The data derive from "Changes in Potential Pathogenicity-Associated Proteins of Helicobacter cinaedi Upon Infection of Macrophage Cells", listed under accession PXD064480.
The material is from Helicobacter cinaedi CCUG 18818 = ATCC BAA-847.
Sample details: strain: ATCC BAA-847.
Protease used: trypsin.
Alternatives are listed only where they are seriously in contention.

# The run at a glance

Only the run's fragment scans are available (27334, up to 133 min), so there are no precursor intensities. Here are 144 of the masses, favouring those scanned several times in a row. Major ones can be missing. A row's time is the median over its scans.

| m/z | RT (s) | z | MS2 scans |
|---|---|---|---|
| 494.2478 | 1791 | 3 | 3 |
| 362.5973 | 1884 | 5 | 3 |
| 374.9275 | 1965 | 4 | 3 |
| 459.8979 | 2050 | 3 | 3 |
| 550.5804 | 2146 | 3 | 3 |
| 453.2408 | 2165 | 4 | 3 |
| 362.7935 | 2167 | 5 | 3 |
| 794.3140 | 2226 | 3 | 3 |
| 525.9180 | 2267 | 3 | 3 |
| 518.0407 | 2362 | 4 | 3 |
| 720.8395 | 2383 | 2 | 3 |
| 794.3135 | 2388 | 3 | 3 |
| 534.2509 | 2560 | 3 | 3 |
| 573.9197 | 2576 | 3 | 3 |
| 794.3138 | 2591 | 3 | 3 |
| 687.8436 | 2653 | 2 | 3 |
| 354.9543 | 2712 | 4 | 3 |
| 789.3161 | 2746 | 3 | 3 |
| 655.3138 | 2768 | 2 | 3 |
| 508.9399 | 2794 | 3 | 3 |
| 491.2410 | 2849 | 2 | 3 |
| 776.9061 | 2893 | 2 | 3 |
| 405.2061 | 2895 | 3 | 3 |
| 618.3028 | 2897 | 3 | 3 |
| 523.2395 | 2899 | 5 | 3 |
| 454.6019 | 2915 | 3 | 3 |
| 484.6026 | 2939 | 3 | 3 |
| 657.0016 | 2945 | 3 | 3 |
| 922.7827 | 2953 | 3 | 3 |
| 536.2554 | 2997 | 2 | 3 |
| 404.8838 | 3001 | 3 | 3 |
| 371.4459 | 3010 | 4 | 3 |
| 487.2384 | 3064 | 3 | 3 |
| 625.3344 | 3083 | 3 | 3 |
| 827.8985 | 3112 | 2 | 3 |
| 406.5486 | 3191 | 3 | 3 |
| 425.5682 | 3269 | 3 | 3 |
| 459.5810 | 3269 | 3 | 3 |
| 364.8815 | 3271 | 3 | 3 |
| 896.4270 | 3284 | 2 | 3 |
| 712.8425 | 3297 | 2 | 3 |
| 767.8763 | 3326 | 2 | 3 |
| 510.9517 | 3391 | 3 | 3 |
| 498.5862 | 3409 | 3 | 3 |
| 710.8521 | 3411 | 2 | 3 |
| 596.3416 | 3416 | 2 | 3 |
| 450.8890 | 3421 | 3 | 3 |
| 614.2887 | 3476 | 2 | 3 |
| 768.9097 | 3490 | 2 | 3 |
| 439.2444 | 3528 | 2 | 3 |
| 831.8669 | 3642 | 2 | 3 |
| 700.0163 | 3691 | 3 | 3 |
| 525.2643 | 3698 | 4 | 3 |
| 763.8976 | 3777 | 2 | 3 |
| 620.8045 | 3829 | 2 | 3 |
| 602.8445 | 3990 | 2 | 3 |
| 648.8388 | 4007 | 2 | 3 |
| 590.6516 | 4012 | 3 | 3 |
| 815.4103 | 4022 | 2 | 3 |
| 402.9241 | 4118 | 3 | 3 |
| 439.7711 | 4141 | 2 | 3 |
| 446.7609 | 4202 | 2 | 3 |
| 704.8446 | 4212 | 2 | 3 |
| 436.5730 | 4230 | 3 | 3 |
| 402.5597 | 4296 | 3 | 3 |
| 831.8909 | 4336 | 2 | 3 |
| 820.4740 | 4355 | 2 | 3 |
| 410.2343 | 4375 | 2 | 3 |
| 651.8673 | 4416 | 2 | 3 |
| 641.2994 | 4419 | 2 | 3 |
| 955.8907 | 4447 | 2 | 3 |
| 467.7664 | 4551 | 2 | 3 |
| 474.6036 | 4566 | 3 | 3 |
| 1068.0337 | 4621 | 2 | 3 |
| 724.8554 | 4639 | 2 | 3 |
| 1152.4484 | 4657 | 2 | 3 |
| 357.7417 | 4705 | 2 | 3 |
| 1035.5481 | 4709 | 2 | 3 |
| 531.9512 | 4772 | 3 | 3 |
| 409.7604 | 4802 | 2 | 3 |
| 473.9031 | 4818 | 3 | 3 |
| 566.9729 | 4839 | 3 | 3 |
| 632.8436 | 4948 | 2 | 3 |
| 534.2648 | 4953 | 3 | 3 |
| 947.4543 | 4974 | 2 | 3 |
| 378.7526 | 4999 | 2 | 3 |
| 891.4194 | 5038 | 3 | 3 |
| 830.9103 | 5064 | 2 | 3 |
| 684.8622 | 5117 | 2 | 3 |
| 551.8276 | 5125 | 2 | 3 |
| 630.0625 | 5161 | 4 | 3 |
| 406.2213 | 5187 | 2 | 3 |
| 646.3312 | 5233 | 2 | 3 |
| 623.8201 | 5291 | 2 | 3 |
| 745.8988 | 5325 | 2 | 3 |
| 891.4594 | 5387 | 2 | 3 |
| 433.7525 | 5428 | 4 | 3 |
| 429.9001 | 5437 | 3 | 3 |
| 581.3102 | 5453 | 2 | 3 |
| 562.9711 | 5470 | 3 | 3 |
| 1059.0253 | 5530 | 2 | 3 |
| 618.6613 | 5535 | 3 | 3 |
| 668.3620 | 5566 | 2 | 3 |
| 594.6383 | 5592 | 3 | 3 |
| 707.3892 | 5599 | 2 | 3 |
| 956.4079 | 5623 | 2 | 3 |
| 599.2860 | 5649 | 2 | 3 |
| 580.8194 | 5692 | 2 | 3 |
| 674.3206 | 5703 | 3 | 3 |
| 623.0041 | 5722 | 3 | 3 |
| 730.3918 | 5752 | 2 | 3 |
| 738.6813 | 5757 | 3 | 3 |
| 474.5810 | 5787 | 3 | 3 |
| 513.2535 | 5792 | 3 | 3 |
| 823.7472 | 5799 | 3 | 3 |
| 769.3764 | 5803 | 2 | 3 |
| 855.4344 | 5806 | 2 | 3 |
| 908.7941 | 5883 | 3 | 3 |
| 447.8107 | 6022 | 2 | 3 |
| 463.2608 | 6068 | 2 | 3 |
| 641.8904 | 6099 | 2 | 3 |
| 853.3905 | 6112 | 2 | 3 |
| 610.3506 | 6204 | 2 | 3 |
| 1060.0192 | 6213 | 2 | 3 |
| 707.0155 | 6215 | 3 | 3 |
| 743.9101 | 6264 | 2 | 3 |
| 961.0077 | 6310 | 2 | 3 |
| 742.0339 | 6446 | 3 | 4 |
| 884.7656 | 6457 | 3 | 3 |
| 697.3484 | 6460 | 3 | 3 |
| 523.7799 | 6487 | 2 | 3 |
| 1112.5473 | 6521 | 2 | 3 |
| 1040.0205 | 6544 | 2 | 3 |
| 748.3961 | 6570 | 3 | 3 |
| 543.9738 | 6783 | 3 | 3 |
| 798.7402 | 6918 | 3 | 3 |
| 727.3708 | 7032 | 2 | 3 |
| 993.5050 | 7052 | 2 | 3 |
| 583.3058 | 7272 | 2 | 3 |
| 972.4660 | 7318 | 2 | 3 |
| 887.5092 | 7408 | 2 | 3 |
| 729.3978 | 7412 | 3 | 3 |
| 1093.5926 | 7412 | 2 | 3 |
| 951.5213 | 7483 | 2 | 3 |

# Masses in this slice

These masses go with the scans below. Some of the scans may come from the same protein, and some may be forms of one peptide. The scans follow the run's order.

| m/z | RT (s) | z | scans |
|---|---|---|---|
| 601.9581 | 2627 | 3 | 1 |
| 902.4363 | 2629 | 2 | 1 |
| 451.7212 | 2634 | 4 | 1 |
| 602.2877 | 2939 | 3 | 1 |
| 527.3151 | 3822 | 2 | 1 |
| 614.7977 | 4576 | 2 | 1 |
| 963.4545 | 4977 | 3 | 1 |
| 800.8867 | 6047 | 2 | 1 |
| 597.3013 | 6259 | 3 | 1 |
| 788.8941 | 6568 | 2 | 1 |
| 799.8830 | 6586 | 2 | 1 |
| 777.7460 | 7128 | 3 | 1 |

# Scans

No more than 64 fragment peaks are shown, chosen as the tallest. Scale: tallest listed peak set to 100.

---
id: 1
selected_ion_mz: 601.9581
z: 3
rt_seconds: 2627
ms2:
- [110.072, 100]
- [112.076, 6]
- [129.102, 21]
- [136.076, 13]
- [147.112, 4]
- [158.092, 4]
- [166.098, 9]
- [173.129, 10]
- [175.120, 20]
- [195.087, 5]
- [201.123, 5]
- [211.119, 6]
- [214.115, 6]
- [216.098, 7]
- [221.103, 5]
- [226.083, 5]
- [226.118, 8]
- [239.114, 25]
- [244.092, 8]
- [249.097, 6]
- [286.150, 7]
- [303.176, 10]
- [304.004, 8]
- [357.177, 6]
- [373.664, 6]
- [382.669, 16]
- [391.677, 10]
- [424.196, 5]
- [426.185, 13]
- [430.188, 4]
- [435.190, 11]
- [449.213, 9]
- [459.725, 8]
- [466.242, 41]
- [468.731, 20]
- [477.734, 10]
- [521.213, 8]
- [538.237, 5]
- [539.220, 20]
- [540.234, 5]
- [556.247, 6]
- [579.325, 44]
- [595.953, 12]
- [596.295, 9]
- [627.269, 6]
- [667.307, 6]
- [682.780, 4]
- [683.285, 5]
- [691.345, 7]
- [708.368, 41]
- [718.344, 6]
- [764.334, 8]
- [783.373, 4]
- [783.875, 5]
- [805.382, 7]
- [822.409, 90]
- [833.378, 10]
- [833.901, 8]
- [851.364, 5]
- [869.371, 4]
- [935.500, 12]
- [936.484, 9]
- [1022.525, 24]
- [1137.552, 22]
Peptide: HTNADKDSINEIYQR (0.99)
Marked peaks:
110.072 → imm H
136.076 → imm Y
158.092 → y1-NH3
173.129 → int. SI-CO
175.120 → y1
201.123 → int. SI
211.119 → a2
216.098 → int. TN
221.103 → b2-H2O
226.083 → int. NE-H2O
239.114 → b2
244.092 → int. NE
286.150 → y2-NH3
303.176 → y2
357.177 → int. INE
382.669 → b7-H2O++
391.677 → b7++
424.196 → b4
426.185 → b8-H2O++
435.190 → b8++
449.213 → y3-NH3
466.242 → y3
521.213 → b5-H2O
539.220 → b5
540.234 → b10-NH3++
579.325 → y4
595.953 → precursor-H2O+++
667.307 → b6
691.345 → y5-NH3
708.368 → y5
764.334 → b7-H2O
783.373 → y13++
783.875 → y13++ M+1
805.382 → y6-NH3
822.409 → y6
833.901 → y14++
851.364 → b8-H2O
869.371 → b8
935.500 → y7
1022.525 → y8
1137.552 → y9

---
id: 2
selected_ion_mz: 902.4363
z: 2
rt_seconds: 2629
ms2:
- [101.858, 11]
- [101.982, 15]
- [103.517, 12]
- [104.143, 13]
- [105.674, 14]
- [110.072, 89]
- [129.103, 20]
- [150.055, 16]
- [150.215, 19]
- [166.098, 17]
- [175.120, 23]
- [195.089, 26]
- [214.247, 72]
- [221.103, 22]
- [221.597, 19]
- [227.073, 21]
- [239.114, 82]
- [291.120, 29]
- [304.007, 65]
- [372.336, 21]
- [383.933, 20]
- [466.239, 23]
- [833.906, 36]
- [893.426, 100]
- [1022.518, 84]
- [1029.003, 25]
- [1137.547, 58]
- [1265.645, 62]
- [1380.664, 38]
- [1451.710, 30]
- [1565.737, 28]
The same neutral mass as scan 1, in a different charge state and at about the same time. The peaks in common include that scan's b2, y1, y3, y8, y9 and y14++.
Peptide: HTNADKDSINEIYQR (0.99)
Marked peaks:
110.072 → imm H
175.120 → y1
221.103 → b2-H2O
239.114 → b2
466.239 → y3
833.906 → y14++
893.426 → precursor-H2O++
1022.518 → y8
1137.547 → y9
1265.645 → y10
1380.664 → y11
1451.710 → y12
1565.737 → y13

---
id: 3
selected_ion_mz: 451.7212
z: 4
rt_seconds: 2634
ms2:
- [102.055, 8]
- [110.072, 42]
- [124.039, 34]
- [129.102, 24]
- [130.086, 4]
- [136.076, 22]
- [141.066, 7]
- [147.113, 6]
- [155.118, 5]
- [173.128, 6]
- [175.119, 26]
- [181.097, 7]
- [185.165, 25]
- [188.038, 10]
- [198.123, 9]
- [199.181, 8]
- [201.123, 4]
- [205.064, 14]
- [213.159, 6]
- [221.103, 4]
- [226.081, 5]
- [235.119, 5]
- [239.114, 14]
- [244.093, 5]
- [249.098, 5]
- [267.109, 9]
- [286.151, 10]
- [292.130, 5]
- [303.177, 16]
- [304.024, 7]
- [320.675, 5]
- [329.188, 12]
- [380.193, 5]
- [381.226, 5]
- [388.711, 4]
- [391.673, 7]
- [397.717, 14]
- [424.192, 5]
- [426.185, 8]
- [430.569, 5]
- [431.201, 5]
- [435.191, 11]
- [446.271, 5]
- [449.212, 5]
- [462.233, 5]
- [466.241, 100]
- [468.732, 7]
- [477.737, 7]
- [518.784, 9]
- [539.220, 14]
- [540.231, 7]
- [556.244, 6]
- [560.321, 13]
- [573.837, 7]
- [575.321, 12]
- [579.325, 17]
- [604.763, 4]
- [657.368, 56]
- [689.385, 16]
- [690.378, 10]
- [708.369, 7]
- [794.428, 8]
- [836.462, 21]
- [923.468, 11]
Same neutral mass as scan 2, at another charge and at about the same time. Shared peaks include scan 2's b2, y1 and y3.
Peptide: HTNADKDSINEIYQR (0.99)
Marked peaks:
102.055 → imm E
110.072 → imm H
136.076 → imm Y
173.128 → int. SI-CO
175.119 → y1
201.123 → int. SI
221.103 → b2-H2O
226.081 → int. NE-H2O
239.114 → b2
244.093 → int. NE
286.151 → y2-NH3
292.130 → int. YQ
303.177 → y2
391.673 → b7++
424.192 → b4
426.185 → b8-H2O++
435.191 → b8++
449.212 → y3-NH3
466.241 → y3
539.220 → b5
579.325 → y4
604.763 → b11-NH3++
708.369 → y5
Likely also present: GM[Oxidation]IIEHPNSAIR [z=3] - b2 205.064, y4 446.271, y6 657.368, y7 794.428, y8 923.468

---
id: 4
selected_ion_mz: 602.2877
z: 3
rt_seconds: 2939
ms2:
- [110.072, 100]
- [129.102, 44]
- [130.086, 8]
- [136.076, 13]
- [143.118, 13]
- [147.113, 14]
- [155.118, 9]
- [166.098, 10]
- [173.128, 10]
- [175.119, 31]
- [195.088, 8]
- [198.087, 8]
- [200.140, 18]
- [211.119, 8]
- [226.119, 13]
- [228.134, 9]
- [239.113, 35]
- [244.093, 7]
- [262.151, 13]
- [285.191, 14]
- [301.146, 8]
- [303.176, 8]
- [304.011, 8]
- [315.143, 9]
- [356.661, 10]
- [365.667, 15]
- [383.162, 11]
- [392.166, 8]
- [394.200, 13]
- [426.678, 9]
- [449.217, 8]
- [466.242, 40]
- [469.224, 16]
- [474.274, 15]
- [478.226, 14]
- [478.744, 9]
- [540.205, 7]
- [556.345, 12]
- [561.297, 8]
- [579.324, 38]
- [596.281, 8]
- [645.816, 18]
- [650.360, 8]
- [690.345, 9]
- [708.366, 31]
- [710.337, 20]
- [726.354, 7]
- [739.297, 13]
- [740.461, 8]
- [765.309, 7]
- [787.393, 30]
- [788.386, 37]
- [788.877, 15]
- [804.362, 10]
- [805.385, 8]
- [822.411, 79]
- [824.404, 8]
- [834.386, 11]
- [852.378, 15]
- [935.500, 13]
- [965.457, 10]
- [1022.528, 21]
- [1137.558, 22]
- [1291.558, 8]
Compared with scan 2, the neutral mass is about 0.98 Da heavier. Recurring here: scan 2's b2, y1, y3, y8 and y9. Moved by the same mass, divided by the ion's charge: scan 2's y14++ to 834.386.
Peptide: HTN[Deamidated]ADKDSINEIYQR (0.98)
Marked peaks:
110.072 → imm H
136.076 → imm Y
175.119 → y1
200.140 → int. IN-CO
211.119 → a2
228.134 → int. IN
239.113 → b2
244.093 → int. NE
303.176 → y2
383.162 → b7-H2O++
392.166 → b7++
426.678 → b8-H2O++
449.217 → y3-NH3
466.242 → y3
540.205 → b5
579.324 → y4
596.281 → precursor-H2O+++
708.366 → y5
726.354 → y12++
765.309 → b7-H2O
805.385 → y6-NH3
822.411 → y6
834.386 → y14++
935.500 → y7
1022.528 → y8
1137.558 → y9

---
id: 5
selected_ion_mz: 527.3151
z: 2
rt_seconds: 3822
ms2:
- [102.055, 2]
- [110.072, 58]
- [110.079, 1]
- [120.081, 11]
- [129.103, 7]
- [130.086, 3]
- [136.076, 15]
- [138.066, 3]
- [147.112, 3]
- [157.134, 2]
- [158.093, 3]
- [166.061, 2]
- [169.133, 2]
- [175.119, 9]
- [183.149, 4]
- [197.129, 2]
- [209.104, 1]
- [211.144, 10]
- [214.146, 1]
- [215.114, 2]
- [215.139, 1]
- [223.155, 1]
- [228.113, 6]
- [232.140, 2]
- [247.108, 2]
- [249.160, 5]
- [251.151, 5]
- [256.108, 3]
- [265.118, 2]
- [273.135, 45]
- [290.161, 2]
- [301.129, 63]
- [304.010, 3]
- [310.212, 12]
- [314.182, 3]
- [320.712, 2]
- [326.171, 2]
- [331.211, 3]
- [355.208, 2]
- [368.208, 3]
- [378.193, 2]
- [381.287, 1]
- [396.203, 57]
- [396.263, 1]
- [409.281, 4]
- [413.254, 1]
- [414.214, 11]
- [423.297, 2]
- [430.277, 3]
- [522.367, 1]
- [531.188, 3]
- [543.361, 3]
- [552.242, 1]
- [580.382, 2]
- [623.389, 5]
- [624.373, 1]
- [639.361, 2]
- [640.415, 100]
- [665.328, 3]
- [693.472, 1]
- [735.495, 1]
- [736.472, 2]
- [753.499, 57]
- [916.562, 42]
Peptide: HYIPLVVGR (0.99)
Marked peaks:
110.072 → imm H
136.076 → imm Y
158.093 → y1-NH3
175.119 → y1
183.149 → int. IP-CO
211.144 → int. IP
215.114 → y2-NH3
232.140 → y2
273.135 → a2
301.129 → b2
310.212 → int. PLV
314.182 → y3-NH3
320.712 → y6++
331.211 → y3
396.203 → b3-H2O
409.281 → int. PLVV
413.254 → y4-NH3
414.214 → b3
423.297 → int. IPLV
430.277 → y4
543.361 → y5
623.389 → y6-NH3
640.415 → y6
736.472 → y7-NH3
753.499 → y7
916.562 → y8

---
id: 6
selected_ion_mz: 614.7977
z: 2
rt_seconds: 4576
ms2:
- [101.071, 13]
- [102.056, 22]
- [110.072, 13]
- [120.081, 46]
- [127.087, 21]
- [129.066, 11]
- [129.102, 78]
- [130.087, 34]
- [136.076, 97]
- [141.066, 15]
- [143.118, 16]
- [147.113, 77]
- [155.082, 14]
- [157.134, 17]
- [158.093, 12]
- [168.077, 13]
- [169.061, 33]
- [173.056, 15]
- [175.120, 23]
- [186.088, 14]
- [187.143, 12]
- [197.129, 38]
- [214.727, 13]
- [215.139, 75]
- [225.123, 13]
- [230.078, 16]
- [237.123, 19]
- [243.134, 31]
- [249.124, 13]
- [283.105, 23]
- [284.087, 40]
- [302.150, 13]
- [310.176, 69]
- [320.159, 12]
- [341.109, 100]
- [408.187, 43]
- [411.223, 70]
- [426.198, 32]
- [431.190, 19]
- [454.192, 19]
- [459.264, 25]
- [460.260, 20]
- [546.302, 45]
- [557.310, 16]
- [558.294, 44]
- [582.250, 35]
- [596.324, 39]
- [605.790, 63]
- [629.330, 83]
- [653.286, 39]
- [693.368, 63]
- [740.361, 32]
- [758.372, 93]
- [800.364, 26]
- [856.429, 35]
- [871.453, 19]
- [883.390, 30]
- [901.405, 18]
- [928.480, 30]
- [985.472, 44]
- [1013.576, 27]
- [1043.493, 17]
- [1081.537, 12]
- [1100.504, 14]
Peptide: QGDGLEAFTYK (0.99)
Marked peaks:
101.071 → a1
102.056 → imm E
120.081 → imm F
129.102 → y1-H2O
130.087 → y1-NH3
136.076 → imm Y
147.113 → y1
158.093 → a2
168.077 → b2-H2O
169.061 → b2-NH3
173.056 → int. GD
186.088 → b2
215.139 → int. LE-CO
225.123 → int. LE-H2O
230.078 → int. GDG
243.134 → int. LE
249.124 → int. FT
283.105 → b3-H2O
284.087 → b3-NH3
302.150 → int. AFT-H2O
310.176 → y2
320.159 → int. AFT
341.109 → b4-NH3
411.223 → y3
454.192 → b5-NH3
558.294 → y4
582.250 → b6-H2O
605.790 → precursor-H2O++
629.330 → y5
653.286 → b7-H2O
740.361 → y6-H2O
758.372 → y6
800.364 → b8-H2O
871.453 → y7
901.405 → b9-H2O
928.480 → y8
1043.493 → y9

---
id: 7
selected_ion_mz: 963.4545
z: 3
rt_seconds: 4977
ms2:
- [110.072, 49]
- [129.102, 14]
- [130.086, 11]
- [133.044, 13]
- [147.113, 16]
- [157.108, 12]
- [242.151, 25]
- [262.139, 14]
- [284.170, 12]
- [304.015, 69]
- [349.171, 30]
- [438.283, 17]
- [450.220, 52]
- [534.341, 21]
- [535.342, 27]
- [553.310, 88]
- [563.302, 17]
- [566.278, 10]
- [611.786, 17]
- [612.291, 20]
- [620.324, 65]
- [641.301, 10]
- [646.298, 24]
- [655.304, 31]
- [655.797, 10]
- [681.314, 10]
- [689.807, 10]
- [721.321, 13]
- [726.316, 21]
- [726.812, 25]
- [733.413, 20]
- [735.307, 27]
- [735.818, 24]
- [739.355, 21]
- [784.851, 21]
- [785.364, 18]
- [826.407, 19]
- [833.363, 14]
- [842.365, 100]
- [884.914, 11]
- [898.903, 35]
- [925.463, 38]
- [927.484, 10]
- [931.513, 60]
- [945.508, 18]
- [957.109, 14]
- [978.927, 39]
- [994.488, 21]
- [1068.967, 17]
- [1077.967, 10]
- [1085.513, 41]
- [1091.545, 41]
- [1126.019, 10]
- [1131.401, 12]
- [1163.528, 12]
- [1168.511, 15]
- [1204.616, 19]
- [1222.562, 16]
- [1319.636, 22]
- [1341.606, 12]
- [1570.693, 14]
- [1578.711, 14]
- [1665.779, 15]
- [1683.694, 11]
Peptide: RPLAN[Deamidated]GESVC[Carbamidomethyl]HSC[Carbamidomethyl]VDIC[Carbamidomethyl]PTIGITSDK as its M+1 isotope (0.90)
Marked peaks:
110.072 → imm H
129.102 → y1-H2O
130.086 → y1-NH3
133.044 → imm C(cam)
147.113 → y1
262.139 → y2
349.171 → y3
438.283 → b4
450.220 → y4
553.310 → b5
563.302 → y5
611.786 → b11++
612.291 → b11++ M+1
620.324 → y6
646.298 → b12-H2O++
655.304 → b12++
726.316 → b13-H2O++
726.812 → b13-NH3++
733.413 → y7
735.307 → b13++
784.851 → b14++
826.407 → b8
833.363 → b15-H2O++
842.365 → b15++
898.903 → b16++
925.463 → b9
931.513 → y9
957.109 → precursor-H2O+++
978.927 → b17++
1068.967 → b19-H2O++
1077.967 → b19++
1085.513 → b10
1091.545 → y10
1126.019 → b20-NH3++
1204.616 → y11
1222.562 → b11
1319.636 → y12
1665.779 → y15
1683.694 → b15

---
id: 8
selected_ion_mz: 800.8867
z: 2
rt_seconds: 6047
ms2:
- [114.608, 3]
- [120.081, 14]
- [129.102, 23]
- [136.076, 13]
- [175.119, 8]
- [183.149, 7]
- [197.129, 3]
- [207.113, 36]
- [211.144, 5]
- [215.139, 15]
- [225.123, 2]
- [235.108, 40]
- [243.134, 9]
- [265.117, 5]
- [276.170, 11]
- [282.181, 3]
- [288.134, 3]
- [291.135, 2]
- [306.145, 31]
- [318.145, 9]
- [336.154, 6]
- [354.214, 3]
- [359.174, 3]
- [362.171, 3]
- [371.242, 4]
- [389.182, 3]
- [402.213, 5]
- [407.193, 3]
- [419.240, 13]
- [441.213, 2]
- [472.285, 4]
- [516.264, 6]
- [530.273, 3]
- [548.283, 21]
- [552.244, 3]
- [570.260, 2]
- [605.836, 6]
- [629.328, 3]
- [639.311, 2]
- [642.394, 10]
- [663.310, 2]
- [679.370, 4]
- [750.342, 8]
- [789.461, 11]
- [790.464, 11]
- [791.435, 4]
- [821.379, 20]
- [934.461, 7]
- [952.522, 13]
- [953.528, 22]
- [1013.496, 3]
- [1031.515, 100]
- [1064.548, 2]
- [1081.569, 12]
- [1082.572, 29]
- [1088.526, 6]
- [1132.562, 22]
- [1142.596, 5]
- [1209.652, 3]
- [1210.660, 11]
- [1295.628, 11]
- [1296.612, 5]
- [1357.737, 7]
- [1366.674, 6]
Peptide: SFAYTPIASDEPFR (0.99)
Marked peaks:
120.081 → imm F
136.076 → imm Y
175.119 → y1
183.149 → int. PI-CO
207.113 → a2
211.144 → int. PI
235.108 → b2
265.117 → int. YT
282.181 → int. PIA
288.134 → b3-H2O
306.145 → b3
318.145 → int. AYT-H2O
336.154 → int. AYT
362.171 → int. YTP
402.213 → y3-NH3
419.240 → y3
516.264 → y9++
530.273 → y4-H2O
548.283 → y4
552.244 → b5-H2O
570.260 → b5
639.311 → y11-H2O++
663.310 → y5
750.342 → y6
821.379 → y7
934.461 → y8
1013.496 → y9-H2O
1031.515 → y9
1132.562 → y10
1295.628 → y11
1366.674 → y12

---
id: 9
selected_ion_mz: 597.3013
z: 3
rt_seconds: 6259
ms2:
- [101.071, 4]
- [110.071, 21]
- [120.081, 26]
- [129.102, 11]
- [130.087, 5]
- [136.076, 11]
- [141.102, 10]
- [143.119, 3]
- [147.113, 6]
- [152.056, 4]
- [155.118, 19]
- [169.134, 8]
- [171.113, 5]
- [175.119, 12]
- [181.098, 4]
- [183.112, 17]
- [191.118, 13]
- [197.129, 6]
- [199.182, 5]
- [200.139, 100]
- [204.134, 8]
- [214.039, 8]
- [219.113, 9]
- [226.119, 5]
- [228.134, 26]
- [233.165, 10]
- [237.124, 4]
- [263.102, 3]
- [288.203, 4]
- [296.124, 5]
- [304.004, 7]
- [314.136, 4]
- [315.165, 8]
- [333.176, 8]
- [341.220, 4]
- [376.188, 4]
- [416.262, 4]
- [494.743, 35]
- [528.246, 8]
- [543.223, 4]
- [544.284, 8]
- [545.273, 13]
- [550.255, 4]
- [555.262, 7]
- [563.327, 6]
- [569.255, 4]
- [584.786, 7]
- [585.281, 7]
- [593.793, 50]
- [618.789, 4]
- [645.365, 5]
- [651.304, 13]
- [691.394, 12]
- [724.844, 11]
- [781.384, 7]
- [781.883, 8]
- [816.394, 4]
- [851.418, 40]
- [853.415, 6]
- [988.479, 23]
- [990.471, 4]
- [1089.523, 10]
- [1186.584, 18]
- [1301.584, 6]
Peptide: NIIFDPTHC[Carbamidomethyl]QFQLR as its M+1 isotope (0.99)
Marked peaks:
101.071 → imm Q
110.071 → imm H
120.081 → imm F
175.119 → y1
200.139 → a2
228.134 → b2
263.102 → int. FD
288.203 → y2
296.124 → int. DPT-H2O
314.136 → int. DPT
341.220 → b3
376.188 → int. IFD
416.262 → y3
494.743 → y7++
545.273 → y8++
563.327 → y4
584.786 → y9-H2O++
585.281 → y9-NH3++
593.793 → y9++
651.304 → y10++
691.394 → y5
724.844 → y11++
781.384 → y12++
781.883 → y12++ M+1
851.418 → y6
988.479 → y7
1089.523 → y8
1186.584 → y9
1301.584 → y10

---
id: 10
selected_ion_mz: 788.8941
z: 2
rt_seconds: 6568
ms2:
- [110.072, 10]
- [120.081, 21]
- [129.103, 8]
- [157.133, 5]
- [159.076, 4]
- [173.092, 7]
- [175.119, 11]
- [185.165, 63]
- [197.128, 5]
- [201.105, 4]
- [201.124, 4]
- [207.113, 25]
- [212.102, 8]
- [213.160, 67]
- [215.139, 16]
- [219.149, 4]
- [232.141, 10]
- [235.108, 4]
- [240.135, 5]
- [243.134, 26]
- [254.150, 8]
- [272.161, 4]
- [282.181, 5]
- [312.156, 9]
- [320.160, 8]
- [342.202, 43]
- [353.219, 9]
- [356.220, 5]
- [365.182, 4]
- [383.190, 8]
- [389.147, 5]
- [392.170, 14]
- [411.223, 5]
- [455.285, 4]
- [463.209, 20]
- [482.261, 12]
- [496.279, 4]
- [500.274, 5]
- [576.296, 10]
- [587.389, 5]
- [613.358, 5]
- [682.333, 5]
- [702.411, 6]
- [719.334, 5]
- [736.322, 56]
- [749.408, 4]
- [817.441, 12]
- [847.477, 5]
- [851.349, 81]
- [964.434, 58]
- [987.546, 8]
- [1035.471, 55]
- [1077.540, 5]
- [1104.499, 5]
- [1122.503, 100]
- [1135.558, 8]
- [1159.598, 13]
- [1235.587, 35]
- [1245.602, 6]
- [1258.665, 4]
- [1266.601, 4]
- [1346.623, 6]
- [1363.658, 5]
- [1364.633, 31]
Peptide: VLELSAIDC[Carbamidomethyl]IAC[Carbamidomethyl]GR (0.99)
Marked peaks:
159.076 → int. SA
175.119 → y1
185.165 → a2
201.124 → int. LS
213.160 → b2
215.139 → int. LE-CO
232.141 → y2
243.134 → int. LE
254.150 → int. LSA-H2O
272.161 → int. LSA
342.202 → b3
356.220 → int. LEL
389.147 → int. IDC[Carbamidomethyl]
392.170 → y3
455.285 → b4
463.209 → y4
576.296 → y5
613.358 → b6
736.322 → y6
851.349 → y7
964.434 → y8
1035.471 → y9
1104.499 → y10-H2O
1122.503 → y10
1235.587 → y11
1346.623 → y12-H2O
1364.633 → y12

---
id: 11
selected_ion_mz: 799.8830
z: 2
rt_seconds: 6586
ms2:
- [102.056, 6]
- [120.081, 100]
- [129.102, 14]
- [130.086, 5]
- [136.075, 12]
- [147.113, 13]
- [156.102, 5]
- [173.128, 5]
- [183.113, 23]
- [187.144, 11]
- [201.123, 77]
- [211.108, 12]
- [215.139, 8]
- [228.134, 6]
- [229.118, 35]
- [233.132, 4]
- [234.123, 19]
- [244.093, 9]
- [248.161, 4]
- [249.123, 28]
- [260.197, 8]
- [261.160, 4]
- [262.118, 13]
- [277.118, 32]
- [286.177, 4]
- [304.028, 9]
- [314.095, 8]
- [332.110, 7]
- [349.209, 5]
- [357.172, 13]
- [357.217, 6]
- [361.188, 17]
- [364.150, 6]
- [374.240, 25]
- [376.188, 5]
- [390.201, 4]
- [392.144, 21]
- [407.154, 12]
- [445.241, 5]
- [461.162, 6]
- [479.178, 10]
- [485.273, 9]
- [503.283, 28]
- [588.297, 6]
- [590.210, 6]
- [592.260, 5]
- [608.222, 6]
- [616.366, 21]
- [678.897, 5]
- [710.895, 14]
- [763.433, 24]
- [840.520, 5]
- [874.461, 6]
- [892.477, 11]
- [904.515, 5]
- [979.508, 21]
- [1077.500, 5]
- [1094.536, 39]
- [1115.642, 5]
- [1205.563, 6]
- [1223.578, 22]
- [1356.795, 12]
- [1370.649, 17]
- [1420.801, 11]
Peptide: EVFEDSEFIENLK (0.99)
Marked peaks:
102.056 → a1
120.081 → imm F
129.102 → y1-H2O
130.086 → y1-NH3
147.113 → y1
201.123 → a2
211.108 → b2-H2O
228.134 → int. NL
229.118 → b2
244.093 → int. EN
249.123 → int. FE-CO
260.197 → y2
261.160 → int. FI
277.118 → int. FE
332.110 → int. EDS
357.217 → y3-NH3
364.150 → int. SEF
374.240 → y3
376.188 → b3
390.201 → int. EFI
392.144 → int. FED
479.178 → int. FEDS
485.273 → y4-H2O
503.283 → y4
616.366 → y5
763.433 → y6
874.461 → y7-H2O
892.477 → y7
979.508 → y8
1077.500 → y9-NH3
1094.536 → y9
1205.563 → y10-H2O
1223.578 → y10
1370.649 → y11

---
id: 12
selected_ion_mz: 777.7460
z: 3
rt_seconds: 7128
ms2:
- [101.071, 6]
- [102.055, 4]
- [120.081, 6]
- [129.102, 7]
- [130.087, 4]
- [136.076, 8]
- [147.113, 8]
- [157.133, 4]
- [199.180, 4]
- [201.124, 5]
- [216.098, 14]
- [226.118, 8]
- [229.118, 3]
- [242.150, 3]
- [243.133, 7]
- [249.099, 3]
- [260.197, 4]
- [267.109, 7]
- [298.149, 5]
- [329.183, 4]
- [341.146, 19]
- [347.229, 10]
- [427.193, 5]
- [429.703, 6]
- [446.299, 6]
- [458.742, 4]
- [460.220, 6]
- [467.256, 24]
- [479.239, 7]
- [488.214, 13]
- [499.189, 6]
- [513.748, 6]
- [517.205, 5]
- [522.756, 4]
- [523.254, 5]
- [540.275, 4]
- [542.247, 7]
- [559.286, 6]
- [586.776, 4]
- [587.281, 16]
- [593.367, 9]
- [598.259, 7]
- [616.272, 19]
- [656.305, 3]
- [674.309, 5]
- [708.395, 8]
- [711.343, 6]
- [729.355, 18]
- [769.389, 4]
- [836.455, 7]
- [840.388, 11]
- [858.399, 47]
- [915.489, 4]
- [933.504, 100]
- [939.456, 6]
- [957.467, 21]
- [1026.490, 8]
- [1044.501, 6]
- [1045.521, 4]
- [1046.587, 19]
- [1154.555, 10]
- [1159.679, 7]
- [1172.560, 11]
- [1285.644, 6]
Peptide: EHSYVLEVSQLLPQDFVSLK (0.99)
Marked peaks:
101.071 → imm Q
102.055 → a1
120.081 → imm F
129.102 → y1-H2O
130.087 → y1-NH3
136.076 → imm Y
147.113 → y1
201.124 → int. SL
216.098 → int. SQ
226.118 → int. PQ
229.118 → int. EV
242.150 → int. QL
243.133 → int. LE
249.099 → b2-H2O
260.197 → y2
267.109 → b2
329.183 → int. SQL
341.146 → int. PQD
347.229 → y3
429.703 → b7++
446.299 → y4
458.742 → y8-NH3++
467.256 → y8++
479.239 → b8++
488.214 → int. PQDF
499.189 → b4-H2O
513.748 → b9-H2O++
517.205 → b4
522.756 → b9++
586.776 → b10++
587.281 → int. PQDFV
593.367 → y5
598.259 → b5-H2O
616.272 → b5
708.395 → y6
711.343 → b6-H2O
729.355 → b6
836.455 → y7
840.388 → b7-H2O
858.399 → b7
915.489 → y8-H2O
933.504 → y8
939.456 → b8-H2O
957.467 → b8
1026.490 → b9-H2O
1044.501 → b9
1046.587 → y9
1154.555 → b10-H2O
1159.679 → y10
1172.560 → b10
1285.644 → b11

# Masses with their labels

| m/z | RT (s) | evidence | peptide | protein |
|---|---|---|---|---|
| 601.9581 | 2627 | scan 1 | HTNADKDSINEIYQR | 4Fe-4S binding domain protein (A0AAI8MI12) |
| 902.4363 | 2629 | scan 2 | HTNADKDSINEIYQR | 4Fe-4S binding domain protein (A0AAI8MI12) |
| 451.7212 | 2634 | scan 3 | HTNADKDSINEIYQR | 4Fe-4S binding domain protein (A0AAI8MI12) |
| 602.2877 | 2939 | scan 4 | HTN[Deamidated]ADKDSINEIYQR | 4Fe-4S binding domain protein (A0AAI8MI12) |
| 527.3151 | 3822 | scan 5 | HYIPLVVGR | 4Fe-4S binding domain protein (A0AAI8MI12) |
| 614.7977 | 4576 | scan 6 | QGDGLEAFTYK | 4Fe-4S binding domain protein (A0AAI8MI12) |
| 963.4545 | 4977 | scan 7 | RPLAN[Deamidated]GESVC[Carbamidomethyl]HSC[Carbamidomethyl]VDIC[Carbamidomethyl]PTIGITSDK as its M+1 isotope | 4Fe-4S binding domain protein (A0AAI8MI12) |
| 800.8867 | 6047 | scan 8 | SFAYTPIASDEPFR | 4Fe-4S binding domain protein (A0AAI8MI12) |
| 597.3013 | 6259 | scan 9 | NIIFDPTHC[Carbamidomethyl]QFQLR as its M+1 isotope | 4Fe-4S binding domain protein (A0AAI8MI12) |
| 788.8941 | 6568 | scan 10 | VLELSAIDC[Carbamidomethyl]IAC[Carbamidomethyl]GR | 4Fe-4S binding domain protein (A0AAI8MI12) |
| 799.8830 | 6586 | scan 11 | EVFEDSEFIENLK | 4Fe-4S binding domain protein (A0AAI8MI12) |
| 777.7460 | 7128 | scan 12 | EHSYVLEVSQLLPQDFVSLK | 4Fe-4S binding domain protein (A0AAI8MI12) |

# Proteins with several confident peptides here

- Scans 1, 2, 3, 4, 5, 6, 7, 8, 9, 10, 11 and 12: 9 peptides of 4Fe-4S binding domain protein (HCBAA847_0620, A0AAI8MI12). These scans cover residues 62-81, 148-187, 191-204, 217-227, 233-254, 299-313 and 444-457 of its 506 residues.